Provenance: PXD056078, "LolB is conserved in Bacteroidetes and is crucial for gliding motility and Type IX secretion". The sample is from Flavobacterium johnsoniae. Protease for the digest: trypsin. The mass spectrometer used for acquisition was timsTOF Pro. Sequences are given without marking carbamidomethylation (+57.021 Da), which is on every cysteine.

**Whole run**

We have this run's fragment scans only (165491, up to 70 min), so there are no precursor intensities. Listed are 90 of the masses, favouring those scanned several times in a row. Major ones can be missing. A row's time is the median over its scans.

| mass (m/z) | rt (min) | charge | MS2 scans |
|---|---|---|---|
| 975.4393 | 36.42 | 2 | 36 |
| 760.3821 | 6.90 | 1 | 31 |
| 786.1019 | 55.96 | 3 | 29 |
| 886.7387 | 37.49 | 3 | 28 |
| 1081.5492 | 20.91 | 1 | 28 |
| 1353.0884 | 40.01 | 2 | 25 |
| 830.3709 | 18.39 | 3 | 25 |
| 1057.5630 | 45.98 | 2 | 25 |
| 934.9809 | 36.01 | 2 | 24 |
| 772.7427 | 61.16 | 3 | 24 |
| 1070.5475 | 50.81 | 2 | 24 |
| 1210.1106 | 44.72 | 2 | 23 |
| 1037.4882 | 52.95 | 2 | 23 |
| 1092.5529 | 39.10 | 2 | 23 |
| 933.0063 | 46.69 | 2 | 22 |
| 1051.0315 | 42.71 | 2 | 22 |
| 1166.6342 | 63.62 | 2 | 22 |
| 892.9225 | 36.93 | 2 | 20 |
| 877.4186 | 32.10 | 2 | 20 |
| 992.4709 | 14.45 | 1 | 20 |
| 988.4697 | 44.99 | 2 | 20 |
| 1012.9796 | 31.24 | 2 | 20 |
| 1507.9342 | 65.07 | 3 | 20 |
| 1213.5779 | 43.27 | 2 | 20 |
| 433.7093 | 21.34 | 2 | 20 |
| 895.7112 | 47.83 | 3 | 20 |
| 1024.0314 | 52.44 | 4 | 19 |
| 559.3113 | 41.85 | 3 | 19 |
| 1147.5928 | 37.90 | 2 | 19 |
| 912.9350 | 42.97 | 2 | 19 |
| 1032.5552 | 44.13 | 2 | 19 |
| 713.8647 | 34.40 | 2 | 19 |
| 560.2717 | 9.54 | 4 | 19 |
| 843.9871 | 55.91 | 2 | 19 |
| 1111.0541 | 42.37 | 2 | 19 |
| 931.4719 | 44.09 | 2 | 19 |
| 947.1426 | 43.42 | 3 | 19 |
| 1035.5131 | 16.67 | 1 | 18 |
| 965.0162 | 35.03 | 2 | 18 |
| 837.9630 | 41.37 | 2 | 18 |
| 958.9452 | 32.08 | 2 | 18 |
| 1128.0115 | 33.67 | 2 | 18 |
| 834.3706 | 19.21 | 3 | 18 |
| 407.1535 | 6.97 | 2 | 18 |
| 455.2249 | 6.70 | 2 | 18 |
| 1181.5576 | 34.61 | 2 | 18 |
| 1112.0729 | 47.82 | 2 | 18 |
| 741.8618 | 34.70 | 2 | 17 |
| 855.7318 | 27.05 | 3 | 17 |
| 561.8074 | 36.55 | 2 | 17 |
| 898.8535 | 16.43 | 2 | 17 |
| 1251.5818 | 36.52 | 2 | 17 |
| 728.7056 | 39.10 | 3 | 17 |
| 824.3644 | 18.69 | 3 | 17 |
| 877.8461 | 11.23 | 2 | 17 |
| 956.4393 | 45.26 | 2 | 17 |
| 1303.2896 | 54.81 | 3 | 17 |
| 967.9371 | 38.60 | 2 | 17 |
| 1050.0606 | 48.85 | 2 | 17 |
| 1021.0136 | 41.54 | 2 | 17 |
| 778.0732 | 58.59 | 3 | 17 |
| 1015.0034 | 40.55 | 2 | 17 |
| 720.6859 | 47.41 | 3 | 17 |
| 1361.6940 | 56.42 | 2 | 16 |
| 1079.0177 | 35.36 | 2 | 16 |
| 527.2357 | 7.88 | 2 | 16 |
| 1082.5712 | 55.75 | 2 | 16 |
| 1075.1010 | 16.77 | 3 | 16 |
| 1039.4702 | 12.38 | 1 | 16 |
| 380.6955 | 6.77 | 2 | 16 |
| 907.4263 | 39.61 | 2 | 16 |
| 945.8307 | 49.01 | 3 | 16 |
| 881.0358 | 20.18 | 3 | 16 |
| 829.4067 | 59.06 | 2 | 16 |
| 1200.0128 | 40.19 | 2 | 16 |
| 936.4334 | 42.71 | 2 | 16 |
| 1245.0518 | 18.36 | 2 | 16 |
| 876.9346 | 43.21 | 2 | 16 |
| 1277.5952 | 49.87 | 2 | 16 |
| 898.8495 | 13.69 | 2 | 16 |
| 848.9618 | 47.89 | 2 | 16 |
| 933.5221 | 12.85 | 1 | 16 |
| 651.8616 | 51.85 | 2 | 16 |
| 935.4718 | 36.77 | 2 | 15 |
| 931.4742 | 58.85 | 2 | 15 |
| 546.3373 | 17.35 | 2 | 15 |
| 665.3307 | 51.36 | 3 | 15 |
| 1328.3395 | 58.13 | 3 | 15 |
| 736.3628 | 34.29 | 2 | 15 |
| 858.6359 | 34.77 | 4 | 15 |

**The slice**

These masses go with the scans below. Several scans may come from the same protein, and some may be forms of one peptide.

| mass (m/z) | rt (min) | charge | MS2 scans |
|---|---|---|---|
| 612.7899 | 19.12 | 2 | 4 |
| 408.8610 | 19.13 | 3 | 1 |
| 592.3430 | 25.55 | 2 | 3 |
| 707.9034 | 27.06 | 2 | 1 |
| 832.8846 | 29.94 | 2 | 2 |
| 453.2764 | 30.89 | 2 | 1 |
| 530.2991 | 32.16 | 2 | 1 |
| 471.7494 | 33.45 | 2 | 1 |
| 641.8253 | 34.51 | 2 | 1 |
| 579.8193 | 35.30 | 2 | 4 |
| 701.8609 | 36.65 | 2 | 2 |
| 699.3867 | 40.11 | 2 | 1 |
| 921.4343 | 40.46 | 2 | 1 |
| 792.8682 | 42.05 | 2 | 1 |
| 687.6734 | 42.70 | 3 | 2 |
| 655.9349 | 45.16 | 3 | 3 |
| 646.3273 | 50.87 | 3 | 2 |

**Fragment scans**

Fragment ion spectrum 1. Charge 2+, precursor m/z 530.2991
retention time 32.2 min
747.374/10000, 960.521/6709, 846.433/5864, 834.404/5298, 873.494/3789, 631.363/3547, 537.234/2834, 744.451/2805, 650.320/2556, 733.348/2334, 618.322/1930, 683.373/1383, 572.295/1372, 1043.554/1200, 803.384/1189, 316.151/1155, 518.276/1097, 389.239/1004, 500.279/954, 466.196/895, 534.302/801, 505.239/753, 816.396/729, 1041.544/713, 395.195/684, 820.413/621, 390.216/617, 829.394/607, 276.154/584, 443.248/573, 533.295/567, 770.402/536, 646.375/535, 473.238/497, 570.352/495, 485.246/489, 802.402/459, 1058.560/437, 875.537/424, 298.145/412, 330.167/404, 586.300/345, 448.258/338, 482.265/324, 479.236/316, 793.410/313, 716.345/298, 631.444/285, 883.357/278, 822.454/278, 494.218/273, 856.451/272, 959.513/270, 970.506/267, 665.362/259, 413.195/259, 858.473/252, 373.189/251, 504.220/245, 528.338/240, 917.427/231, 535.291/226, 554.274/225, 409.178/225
Ions assigned: 276.15: y2 +EK, 389.24: y3 +I, 518.28: y4 +E, 631.36: y5 +L, 744.45: y6 +I, 873.49: y7 +E, 960.52: y8 +S, 316.15: b3 +VSE, 500.28: y4-H2O, 856.45: y7-NH3, 298.15: b3-H2O, 330.17: int(SEI)
Peptide call: VSEILEIEK
Estimated probability: 99%
Alternative assignments: none close
Likely interfering peptide: TLLDIDNTR (2+), giving 443.25: b4, 505.24: y4, 618.32: y5, 733.35: y6, 846.43: y7, 959.51: y8

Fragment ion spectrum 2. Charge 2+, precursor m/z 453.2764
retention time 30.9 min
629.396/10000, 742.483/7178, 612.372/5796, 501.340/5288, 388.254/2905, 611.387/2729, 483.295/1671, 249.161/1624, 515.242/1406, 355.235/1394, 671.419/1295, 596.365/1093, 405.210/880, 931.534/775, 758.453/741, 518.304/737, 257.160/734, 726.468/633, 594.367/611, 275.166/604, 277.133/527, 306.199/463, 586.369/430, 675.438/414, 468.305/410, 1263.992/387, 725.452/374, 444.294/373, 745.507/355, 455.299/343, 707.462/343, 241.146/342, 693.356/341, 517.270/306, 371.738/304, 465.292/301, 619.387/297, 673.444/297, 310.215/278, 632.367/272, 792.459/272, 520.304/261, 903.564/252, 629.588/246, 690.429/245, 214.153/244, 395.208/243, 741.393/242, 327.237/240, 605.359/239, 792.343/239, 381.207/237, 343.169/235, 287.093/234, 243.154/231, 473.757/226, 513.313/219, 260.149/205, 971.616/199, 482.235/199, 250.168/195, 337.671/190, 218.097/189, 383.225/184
Ions assigned: 275.17: y2 +QK, 388.25: y3 +L, 501.34: y4 +I, 629.40: y5 +Q, 742.48: y6 +L, 371.74: y6++, 405.21: b3 +YLQ, 518.30: b4 +I, 257.16: y2-H2O, 612.37: y5-NH3, 725.45: y6-NH3, 249.16: a2, 355.24: int(LQI)
Peptide call: YLQILQK
Estimated probability: 99%
Alternative assignments: none close

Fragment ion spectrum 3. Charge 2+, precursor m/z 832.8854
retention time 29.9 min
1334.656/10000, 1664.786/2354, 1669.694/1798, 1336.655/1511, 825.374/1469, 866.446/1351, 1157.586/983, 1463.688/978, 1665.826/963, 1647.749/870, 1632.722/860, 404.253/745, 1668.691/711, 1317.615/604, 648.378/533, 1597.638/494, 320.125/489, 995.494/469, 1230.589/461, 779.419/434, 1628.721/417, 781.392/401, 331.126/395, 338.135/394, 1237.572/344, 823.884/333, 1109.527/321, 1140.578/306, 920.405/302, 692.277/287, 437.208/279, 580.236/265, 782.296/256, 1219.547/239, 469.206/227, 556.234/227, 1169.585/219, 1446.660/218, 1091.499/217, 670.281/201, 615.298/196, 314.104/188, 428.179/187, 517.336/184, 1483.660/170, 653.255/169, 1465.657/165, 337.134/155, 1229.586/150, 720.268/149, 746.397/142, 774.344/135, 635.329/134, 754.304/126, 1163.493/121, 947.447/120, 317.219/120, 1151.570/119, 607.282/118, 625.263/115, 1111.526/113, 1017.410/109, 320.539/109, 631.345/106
Ions assigned: 317.22: y3 +AVK, 404.25: y4 +S, 517.34: y5 +I, 648.38: y6 +M, 779.42: y7 +M, 866.45: y8 +S, 995.49: y9 +E, 1109.53: y10 +N, 1334.66: y12 +PQ, 1463.69: y13 +E, 331.13: b3 +SNE, 428.18: b4 +P, 556.23: b5 +Q, 670.28: b6 +N, 1017.41: b9 +ESM, 631.35: y6-NH3, 1317.62: y12-NH3, 1446.66: y13-NH3, 314.10: b3-NH3, 653.26: b6-NH3, 782.30: b7-NH3, 823.88: precursor-H2O++, 469.21: int(NEPQ)
Peptide call: SNEPQNESMMISAVK
Estimated probability: 99%
Alternative assignments: none close

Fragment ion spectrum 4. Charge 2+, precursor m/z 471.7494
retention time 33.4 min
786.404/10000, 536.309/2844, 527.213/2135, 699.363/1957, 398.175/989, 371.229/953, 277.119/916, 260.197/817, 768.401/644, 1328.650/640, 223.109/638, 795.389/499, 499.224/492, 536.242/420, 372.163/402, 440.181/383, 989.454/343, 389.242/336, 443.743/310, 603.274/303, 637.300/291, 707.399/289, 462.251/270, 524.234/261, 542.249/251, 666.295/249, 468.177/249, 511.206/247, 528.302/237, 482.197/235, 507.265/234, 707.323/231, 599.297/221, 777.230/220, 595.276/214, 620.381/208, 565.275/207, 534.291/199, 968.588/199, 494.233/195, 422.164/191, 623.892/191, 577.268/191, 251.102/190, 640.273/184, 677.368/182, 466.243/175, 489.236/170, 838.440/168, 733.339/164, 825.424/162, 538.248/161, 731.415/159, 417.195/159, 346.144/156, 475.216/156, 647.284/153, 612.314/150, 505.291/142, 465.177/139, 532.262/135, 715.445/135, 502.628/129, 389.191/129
Ions assigned: 260.20: y2 +IK, 389.24: y3 +E, 536.31: y4 +F, 786.40: y6 +SY, 371.23: y3-H2O, 768.40: y6-H2O, 223.11: int(SY-CO), 251.10: int(SY), 277.12: int(FE), 440.18: int(YFE), 527.21: int(SYFE)
Peptide call: GVSYFEIK
Estimated probability: 99%
Alternative assignments: none close

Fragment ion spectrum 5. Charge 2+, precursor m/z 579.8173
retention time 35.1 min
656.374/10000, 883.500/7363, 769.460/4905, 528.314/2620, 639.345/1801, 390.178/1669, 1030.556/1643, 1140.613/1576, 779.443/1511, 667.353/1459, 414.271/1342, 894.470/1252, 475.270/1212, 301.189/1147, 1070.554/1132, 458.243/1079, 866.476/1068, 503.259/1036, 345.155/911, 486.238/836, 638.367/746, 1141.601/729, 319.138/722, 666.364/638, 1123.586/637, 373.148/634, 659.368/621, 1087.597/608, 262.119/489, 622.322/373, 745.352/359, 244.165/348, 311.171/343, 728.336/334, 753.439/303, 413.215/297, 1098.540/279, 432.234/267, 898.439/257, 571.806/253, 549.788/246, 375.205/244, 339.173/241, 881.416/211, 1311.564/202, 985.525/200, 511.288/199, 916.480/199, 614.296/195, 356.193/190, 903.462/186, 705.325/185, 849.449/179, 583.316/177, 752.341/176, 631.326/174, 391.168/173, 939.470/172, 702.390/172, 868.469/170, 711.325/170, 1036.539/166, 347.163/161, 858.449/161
Ions assigned: 244.17: y2 +PK, 301.19: y3 +G, 414.27: y4 +L, 528.31: y5 +N, 656.37: y6 +Q, 769.46: y7 +I, 883.50: y8 +N, 1030.56: y9 +F, 1087.60: y10 +G, 390.18: b4, 503.26: b5 +I, 631.33: b6 +Q, 745.35: b7 +N, 858.45: b8 +L, 511.29: y5-NH3, 639.35: y6-NH3, 866.48: y8-NH3, 1070.55: y10-NH3, 373.15: b4-NH3, 486.24: b5-NH3, 614.30: b6-NH3, 728.34: b7-NH3, 898.44: b9-NH3, 475.27: a5, 262.12: int(FN), 319.14: int(GFN), 356.19: int(NIQ), 375.21: int(FNI), 413.22: int(QNLG)
Peptide call: AGFNIQNLGPK
Estimated probability: 99%
Alternative assignments: none close

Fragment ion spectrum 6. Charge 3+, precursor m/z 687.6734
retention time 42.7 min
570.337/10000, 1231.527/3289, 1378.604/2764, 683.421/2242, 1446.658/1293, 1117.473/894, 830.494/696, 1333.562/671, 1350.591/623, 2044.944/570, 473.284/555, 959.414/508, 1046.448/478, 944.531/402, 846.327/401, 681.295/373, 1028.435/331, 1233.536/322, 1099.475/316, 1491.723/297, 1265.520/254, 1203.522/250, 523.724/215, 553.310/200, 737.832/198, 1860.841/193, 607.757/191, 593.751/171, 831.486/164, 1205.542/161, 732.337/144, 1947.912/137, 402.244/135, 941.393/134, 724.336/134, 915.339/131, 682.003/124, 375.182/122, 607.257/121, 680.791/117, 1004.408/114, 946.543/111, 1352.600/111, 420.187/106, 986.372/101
Ions assigned: 402.24: y3 +NLR, 473.28: y4 +A, 570.34: y5 +P, 683.42: y6 +L, 830.49: y7 +F, 944.53: y8 +N, 1947.91: y17, 846.33: b7, 959.41: b8 +L, 1046.45: b9 +S, 523.72: b9++, 1117.47: b10 +A, 1231.53: b11 +N, 1378.60: b12 +F, 553.31: y5-NH3, 941.39: b8-H2O, 1028.44: b9-H2O, 1099.48: b10-H2O, 607.26: b11-H2O++, 607.76: b11-NH3++, 680.79: b12-H2O++, 681.30: b12-NH3++, 737.83: b13-NH3++, 1203.52: a11, 1350.59: a12, 682.00: precursor-NH3+++, 420.19: int(SANF)
Peptide call: ISYDHDDLSANFLPANLR
Estimated probability: 99%
Alternative assignments: none close

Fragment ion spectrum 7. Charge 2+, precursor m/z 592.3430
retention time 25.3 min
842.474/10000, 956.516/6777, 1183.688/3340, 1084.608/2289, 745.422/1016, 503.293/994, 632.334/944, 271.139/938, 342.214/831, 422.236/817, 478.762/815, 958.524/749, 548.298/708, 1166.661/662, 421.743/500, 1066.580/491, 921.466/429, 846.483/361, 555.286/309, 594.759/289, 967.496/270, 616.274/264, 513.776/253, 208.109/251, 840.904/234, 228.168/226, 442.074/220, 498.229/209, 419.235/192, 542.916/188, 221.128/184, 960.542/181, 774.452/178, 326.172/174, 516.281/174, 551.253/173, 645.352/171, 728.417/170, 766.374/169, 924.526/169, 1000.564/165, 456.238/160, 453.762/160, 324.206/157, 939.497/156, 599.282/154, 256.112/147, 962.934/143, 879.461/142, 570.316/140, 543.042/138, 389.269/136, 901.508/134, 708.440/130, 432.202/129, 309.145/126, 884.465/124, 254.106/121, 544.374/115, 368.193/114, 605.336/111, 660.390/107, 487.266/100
Ions assigned: 503.29: y4, 632.33: y5 +E, 745.42: y6 +L, 842.47: y7 +P, 421.74: y7++, 956.52: y8 +N, 478.76: y8++, 1084.61: y9 +K, 228.17: b2 +VK, 342.21: b3 +N, 939.50: y8-NH3, 324.21: b3-H2O, 422.24: b4-NH3, 879.46: b8-NH3
Peptide call: VKNPLENTLR
Estimated probability: 99%
Alternative assignments: none close

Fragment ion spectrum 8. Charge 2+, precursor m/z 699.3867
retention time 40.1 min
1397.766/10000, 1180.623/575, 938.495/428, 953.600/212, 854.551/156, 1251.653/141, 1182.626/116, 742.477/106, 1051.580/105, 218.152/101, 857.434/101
Ions assigned: 218.15: y2 +AK, 938.50: b8, 1051.58: b9 +I, 1180.62: b10 +E, 1251.65: b11 +A, 857.43: y7-NH3, 1397.77: precursor
Peptide call: [Gln->pyro-Glu]-QISVIREEIEAK
Estimated probability: 90%
Alternative assignments: none close

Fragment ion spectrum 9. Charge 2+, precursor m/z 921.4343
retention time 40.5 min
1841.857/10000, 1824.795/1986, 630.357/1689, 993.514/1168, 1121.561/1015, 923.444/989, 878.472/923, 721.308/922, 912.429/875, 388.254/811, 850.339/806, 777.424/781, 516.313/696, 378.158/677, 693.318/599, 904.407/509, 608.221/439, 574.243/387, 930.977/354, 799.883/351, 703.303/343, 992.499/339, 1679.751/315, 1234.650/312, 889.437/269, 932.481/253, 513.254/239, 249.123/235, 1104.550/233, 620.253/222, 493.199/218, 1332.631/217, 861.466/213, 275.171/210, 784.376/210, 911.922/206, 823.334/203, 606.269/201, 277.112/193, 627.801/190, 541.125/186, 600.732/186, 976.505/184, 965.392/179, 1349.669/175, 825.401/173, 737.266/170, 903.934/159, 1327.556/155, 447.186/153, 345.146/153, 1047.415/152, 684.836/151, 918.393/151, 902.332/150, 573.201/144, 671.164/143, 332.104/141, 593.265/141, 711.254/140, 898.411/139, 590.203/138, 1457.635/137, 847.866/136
Ions assigned: 275.17: y2 +QK, 388.25: y3 +I, 516.31: y4 +Q, 630.36: y5 +N, 777.42: y6 +F, 878.47: y7 +T, 992.50: y8 +N, 1121.56: y9 +E, 1234.65: y10 +L, 1349.67: y11 +D, 493.20: b4, 608.22: b5 +D, 721.31: b6 +L, 850.34: b7 +E, 1104.55: y9-NH3, 1332.63: y11-NH3, 590.20: b5-H2O, 703.30: b6-H2O, 1047.42: b9-H2O, 249.12: a2, 912.43: precursor-H2O++, 1841.86: precursor
Peptide call: FETDDLENTFNQIQK
Estimated probability: 99%
Alternative assignments: none close

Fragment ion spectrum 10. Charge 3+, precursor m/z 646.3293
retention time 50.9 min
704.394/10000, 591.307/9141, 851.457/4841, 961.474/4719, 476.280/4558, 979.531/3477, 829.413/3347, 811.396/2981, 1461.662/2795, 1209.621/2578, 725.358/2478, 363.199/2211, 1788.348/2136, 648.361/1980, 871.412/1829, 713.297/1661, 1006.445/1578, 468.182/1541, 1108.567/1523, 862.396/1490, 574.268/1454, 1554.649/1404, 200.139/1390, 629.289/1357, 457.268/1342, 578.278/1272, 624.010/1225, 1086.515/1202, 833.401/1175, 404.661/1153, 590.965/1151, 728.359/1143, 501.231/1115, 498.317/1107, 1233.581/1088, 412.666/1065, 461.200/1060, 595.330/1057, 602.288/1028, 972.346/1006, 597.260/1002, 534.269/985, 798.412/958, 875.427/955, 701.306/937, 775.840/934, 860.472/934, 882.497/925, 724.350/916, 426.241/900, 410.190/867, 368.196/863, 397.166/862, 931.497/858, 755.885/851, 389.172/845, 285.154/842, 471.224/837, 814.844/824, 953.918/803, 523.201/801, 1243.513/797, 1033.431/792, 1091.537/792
Ions assigned: 363.20: y3 +TSR, 476.28: y4 +L, 591.31: y5 +D, 704.39: y6 +I, 851.46: y7 +F, 426.24: y7++, 979.53: y8 +Q, 1108.57: y9 +E, 1209.62: y10 +T, 629.29: b6, 728.36: b7 +V, 829.41: b8 +T, 1086.52: b10 +EQ, 1233.58: b11 +F, 1461.66: b13 +ID, 1091.54: y9-NH3, 368.20: b4-H2O, 811.40: b8-H2O, 200.14: a2
Peptide call: NISAQDVTEQFIDLTSR
Estimated probability: 99%
Alternative assignments: none close

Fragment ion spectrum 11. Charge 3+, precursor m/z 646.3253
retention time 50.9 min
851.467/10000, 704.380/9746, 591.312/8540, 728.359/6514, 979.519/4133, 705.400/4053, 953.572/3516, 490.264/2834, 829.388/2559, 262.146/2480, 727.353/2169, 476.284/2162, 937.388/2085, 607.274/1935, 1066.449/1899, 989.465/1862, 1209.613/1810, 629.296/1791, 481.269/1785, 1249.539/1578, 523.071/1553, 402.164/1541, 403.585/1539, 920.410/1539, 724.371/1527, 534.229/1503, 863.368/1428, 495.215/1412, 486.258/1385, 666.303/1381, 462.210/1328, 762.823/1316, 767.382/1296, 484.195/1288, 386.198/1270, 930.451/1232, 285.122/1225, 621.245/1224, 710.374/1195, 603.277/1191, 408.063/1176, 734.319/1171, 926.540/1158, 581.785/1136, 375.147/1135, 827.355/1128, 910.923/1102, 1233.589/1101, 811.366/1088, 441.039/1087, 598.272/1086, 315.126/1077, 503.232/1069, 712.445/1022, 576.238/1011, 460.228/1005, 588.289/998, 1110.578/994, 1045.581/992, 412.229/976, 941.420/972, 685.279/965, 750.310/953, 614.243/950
Same precursor as scan 10 and at about the same time. Recurring here: that scan's b7, b11, y4, y5, y6, y7, y8 and y10.
Ions assigned: 262.15: y2 +SR, 476.28: y4 +LT, 591.31: y5 +D, 704.38: y6 +I, 851.47: y7 +F, 979.52: y8 +Q, 490.26: y8++, 1209.61: y10 +TE, 386.20: b4, 629.30: b6 +QD, 728.36: b7 +V, 1233.59: b11, 767.38: y13-H2O++, 941.42: b9-NH3, 402.16: int(SAQD)
Peptide call: NISAQDVTEQFIDLTSR
Estimated probability: 99%
Alternative assignments: none close

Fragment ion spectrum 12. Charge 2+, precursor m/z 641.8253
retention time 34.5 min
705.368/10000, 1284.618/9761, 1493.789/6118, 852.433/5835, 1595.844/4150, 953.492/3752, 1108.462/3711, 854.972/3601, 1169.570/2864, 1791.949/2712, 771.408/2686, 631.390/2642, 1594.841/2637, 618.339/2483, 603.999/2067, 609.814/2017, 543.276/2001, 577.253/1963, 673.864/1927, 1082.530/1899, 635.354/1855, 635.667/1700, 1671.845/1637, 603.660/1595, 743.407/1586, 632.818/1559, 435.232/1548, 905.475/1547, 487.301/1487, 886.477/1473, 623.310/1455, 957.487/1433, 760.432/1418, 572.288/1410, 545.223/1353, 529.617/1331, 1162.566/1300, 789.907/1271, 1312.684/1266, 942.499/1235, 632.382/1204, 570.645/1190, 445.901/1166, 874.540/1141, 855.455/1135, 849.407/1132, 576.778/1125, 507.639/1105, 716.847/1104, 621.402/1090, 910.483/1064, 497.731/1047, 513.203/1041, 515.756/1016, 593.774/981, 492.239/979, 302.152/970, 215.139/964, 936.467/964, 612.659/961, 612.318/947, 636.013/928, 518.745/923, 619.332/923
Ions assigned: 487.30: y5, 618.34: y6 +M, 705.37: y7 +S, 852.43: y8 +F, 953.49: y9 +T, 1082.53: y10 +E, 1169.57: y11 +S, 936.47: y9-NH3, 576.78: y11-NH3++, 632.82: precursor-H2O++, 302.15: int(MAV)
Peptide call: LSETFSMAVAAR
Estimated probability: 99%
Alternative assignments: none close
Likely interfering peptide: ITITFKDETLENTIKR (3+), giving 215.14: b2, 631.39: y5, 760.43: y6, 1493.79: y12, 1594.84: y13

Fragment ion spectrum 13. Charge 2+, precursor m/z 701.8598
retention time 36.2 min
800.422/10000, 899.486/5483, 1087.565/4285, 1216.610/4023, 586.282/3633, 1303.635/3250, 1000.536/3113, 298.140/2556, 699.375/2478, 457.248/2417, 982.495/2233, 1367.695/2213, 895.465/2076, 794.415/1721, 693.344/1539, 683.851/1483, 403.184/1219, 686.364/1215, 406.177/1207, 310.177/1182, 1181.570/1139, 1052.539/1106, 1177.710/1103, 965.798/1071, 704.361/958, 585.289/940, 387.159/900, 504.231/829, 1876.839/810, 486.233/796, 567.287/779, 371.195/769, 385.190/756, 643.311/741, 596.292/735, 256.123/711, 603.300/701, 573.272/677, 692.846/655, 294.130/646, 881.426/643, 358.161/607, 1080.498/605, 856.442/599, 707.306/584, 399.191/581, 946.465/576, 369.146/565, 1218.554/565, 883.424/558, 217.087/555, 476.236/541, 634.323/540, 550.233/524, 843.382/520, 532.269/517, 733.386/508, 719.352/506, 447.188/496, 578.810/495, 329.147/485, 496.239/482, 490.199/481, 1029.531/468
Ions assigned: 310.18: y2 +YK, 457.25: y3 +F, 586.28: y4 +E, 699.38: y5 +I, 800.42: y6 +T, 899.49: y7 +V, 1000.54: y8 +T, 1087.57: y9 +S, 1216.61: y10 +E, 1303.64: y11 +S, 403.18: b4, 504.23: b5 +T, 603.30: b6 +V, 946.47: b9 +TIE, 643.31: y11-H2O++, 298.14: b3-H2O, 585.29: b6-H2O, 476.24: a5, 692.85: precursor-H2O++, 693.34: precursor-NH3++
Peptide call: VSESTVTIEFYK
Estimated probability: 99%
Alternative assignments: none close

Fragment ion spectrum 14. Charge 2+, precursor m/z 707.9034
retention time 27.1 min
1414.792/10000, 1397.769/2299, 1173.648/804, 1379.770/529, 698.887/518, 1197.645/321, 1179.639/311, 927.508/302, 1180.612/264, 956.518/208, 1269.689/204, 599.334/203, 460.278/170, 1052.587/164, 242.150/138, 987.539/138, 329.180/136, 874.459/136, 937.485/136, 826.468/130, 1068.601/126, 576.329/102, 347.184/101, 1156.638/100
Ions assigned: 460.28: y4, 874.46: y7 +REE, 987.54: y8 +I, 1173.65: y10 +SV, 242.15: b2 +QI, 329.18: b3 +S, 826.47: b7, 1068.60: b9 +EI, 1197.65: b10 +E, 599.33: b10++, 1156.64: y10-NH3, 1269.69: y11-NH3, 1179.64: b10-H2O, 1180.61: b10-NH3, 698.89: precursor-H2O++, 1414.79: precursor
Peptide call: QISVIREEIEAK
Estimated probability: 99%
Alternative assignments: none close

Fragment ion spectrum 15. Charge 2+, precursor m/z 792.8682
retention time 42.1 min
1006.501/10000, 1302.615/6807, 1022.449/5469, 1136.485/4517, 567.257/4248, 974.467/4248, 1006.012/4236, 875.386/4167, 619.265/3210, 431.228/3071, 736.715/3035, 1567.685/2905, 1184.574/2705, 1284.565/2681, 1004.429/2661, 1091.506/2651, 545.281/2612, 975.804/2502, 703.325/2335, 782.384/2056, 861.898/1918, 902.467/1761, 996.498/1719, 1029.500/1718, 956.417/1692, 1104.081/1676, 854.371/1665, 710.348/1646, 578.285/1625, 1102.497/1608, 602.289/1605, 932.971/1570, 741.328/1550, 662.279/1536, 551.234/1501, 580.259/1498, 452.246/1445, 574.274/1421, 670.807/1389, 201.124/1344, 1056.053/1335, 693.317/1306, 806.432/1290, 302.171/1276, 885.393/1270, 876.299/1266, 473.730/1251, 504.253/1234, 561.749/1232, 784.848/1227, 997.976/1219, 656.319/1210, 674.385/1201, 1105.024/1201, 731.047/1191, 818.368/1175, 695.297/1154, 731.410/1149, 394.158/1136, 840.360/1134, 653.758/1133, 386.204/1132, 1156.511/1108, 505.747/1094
Ions assigned: 703.33: y5, 818.37: y6 +D, 875.39: y7 +G, 1022.45: y8 +F, 1136.49: y9 +N, 201.12: b2 +SL, 302.17: b3 +T, 710.35: b6 +FNF, 505.75: b9++ +GDK, 1302.62: b11 +YE, 394.16: y3-H2O, 1004.43: y8-H2O, 431.23: b4-H2O, 545.28: b5-H2O, 693.32: b6-NH3, 1156.51: b10-NH3, 578.29: b10-H2O++, 1284.57: b11-H2O
Peptide call: SLTFNFGDKYETY
Estimated probability: 99%
Alternative assignments: none close

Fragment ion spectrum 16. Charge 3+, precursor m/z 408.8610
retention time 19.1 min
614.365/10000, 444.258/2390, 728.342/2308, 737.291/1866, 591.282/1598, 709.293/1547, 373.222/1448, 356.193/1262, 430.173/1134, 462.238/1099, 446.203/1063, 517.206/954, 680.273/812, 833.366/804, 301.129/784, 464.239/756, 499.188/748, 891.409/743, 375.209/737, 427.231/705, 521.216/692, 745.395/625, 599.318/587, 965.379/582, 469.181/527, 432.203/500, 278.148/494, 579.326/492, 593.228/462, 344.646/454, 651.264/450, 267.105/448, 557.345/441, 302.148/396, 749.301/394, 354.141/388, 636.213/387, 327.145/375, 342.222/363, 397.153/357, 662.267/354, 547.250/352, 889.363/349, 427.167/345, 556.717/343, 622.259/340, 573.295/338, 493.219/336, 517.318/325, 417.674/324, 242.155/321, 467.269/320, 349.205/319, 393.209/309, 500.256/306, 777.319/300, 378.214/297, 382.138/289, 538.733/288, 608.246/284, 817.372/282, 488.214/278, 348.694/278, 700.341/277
Ions assigned: 278.15: y2 +MK, 375.21: y3 +P, 462.24: y4 +S, 591.28: y5 +E, 728.34: y6 +H, 891.41: y7 +Y, 446.20: y7++, 547.25: y9-H2O++
Peptide call: LGYYHESPMK
Estimated probability: 99%
Alternative assignments: none close
Likely interfering peptide: AMGLAPTR (2+), giving 373.22: y3, 444.26: y4, 557.35: y5, 614.37: y6

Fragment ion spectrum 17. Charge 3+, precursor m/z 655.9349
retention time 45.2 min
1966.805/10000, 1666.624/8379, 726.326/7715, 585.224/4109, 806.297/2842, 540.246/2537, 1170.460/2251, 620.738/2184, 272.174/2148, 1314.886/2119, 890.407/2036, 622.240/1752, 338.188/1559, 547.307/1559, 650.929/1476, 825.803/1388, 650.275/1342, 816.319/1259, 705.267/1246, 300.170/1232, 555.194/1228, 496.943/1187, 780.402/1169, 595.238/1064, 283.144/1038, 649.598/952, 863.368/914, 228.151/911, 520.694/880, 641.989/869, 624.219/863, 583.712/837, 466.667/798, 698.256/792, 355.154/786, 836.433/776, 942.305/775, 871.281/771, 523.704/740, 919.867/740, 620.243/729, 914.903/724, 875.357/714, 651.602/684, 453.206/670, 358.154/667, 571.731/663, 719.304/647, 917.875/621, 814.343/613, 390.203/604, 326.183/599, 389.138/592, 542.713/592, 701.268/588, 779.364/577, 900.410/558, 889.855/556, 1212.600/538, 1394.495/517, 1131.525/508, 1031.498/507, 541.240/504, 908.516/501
Ions assigned: none
Peptide call: none found

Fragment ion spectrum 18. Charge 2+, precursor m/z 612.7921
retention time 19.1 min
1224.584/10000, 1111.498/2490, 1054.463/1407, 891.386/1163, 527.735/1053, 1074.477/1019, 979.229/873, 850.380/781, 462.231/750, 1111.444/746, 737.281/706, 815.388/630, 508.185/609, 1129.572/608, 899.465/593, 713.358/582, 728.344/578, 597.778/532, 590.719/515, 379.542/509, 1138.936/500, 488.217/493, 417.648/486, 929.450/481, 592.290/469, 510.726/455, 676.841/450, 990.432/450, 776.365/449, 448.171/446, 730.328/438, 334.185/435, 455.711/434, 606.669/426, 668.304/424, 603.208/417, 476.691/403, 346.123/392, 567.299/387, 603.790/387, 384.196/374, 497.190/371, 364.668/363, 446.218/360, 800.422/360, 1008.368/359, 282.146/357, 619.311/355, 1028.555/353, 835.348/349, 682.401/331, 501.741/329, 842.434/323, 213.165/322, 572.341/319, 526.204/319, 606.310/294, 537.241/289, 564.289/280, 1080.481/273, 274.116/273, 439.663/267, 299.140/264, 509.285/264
Ions assigned: 462.23: y4, 728.34: y6 +HE, 364.67: y6++, 891.39: y7 +Y, 1054.46: y8 +Y, 527.74: y8++, 1111.50: y9 +G, 850.38: b7, 603.79: precursor-H2O++
Peptide call: LGYYHESPMK
Estimated probability: 99%
Alternative assignments: none close

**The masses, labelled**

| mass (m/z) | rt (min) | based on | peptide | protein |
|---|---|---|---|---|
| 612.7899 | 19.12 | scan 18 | LGYYHESPMK | Type IX secretion system protein PorV domain-containing protein (A0A1M5GEL9) |
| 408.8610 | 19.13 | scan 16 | LGYYHESPMK | Type IX secretion system protein PorV domain-containing protein (A0A1M5GEL9) |
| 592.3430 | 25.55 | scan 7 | VKNPLENTLR | Type IX secretion system protein PorV domain-containing protein (A0A1M5GEL9) |
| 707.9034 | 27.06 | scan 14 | QISVIREEIEAK | Hypothetical lipoprotein (A5FLB3) |
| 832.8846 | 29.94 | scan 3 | SNEPQNESMMISAVK | Hypothetical lipoprotein (A5FLB3) |
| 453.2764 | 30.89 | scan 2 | YLQILQK | Hypothetical lipoprotein (A5FLB3) |
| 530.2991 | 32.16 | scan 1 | VSEILEIEK | Hypothetical lipoprotein (A5FLB3) |
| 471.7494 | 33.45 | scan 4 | GVSYFEIK | Hypothetical lipoprotein (A5FLB3) |
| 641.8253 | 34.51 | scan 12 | LSETFSMAVAAR | Type IX secretion system protein PorV domain-containing protein (A0A1M5GEL9) |
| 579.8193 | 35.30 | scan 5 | AGFNIQNLGPK | Type IX secretion system protein PorV domain-containing protein (A0A1M5GEL9) |
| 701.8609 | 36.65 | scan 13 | VSESTVTIEFYK | Hypothetical lipoprotein (A5FLB3) |
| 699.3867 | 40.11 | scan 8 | [Gln->pyro-Glu]-QISVIREEIEAK | Hypothetical lipoprotein (A5FLB3) |
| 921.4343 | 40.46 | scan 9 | FETDDLENTFNQIQK | Hypothetical lipoprotein (A5FLB3) |
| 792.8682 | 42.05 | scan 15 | SLTFNFGDKYETY | Type IX secretion system protein PorV domain-containing protein (A0A1M5GEL9) |
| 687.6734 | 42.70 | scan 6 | ISYDHDDLSANFLPANLR | Type IX secretion system protein PorV domain-containing protein (A0A1M5GEL9) |
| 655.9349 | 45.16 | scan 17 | unassigned | - |
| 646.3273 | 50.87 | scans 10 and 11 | NISAQDVTEQFIDLTSR | Hypothetical lipoprotein (A5FLB3) |

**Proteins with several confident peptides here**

- Scans 1, 2, 3, 4, 8, 9, 10, 11, 13 and 14: 8 peptides of Hypothetical lipoprotein (Fjoh_0971, A5FLB3). These scans cover residues 20-34, 75-89, 133-157, 168-174, 178-198 and 209-220 of its 282 residues.
- Scans 5, 6, 7, 12, 15, 16 and 18: 6 peptides of Type IX secretion system protein PorV domain-containing protein (SAMN05444388_101379, A0A1M5GEL9). These scans cover residues 148-159, 204-232, 340-349, 379-388 and 390-402 of its 402 residues.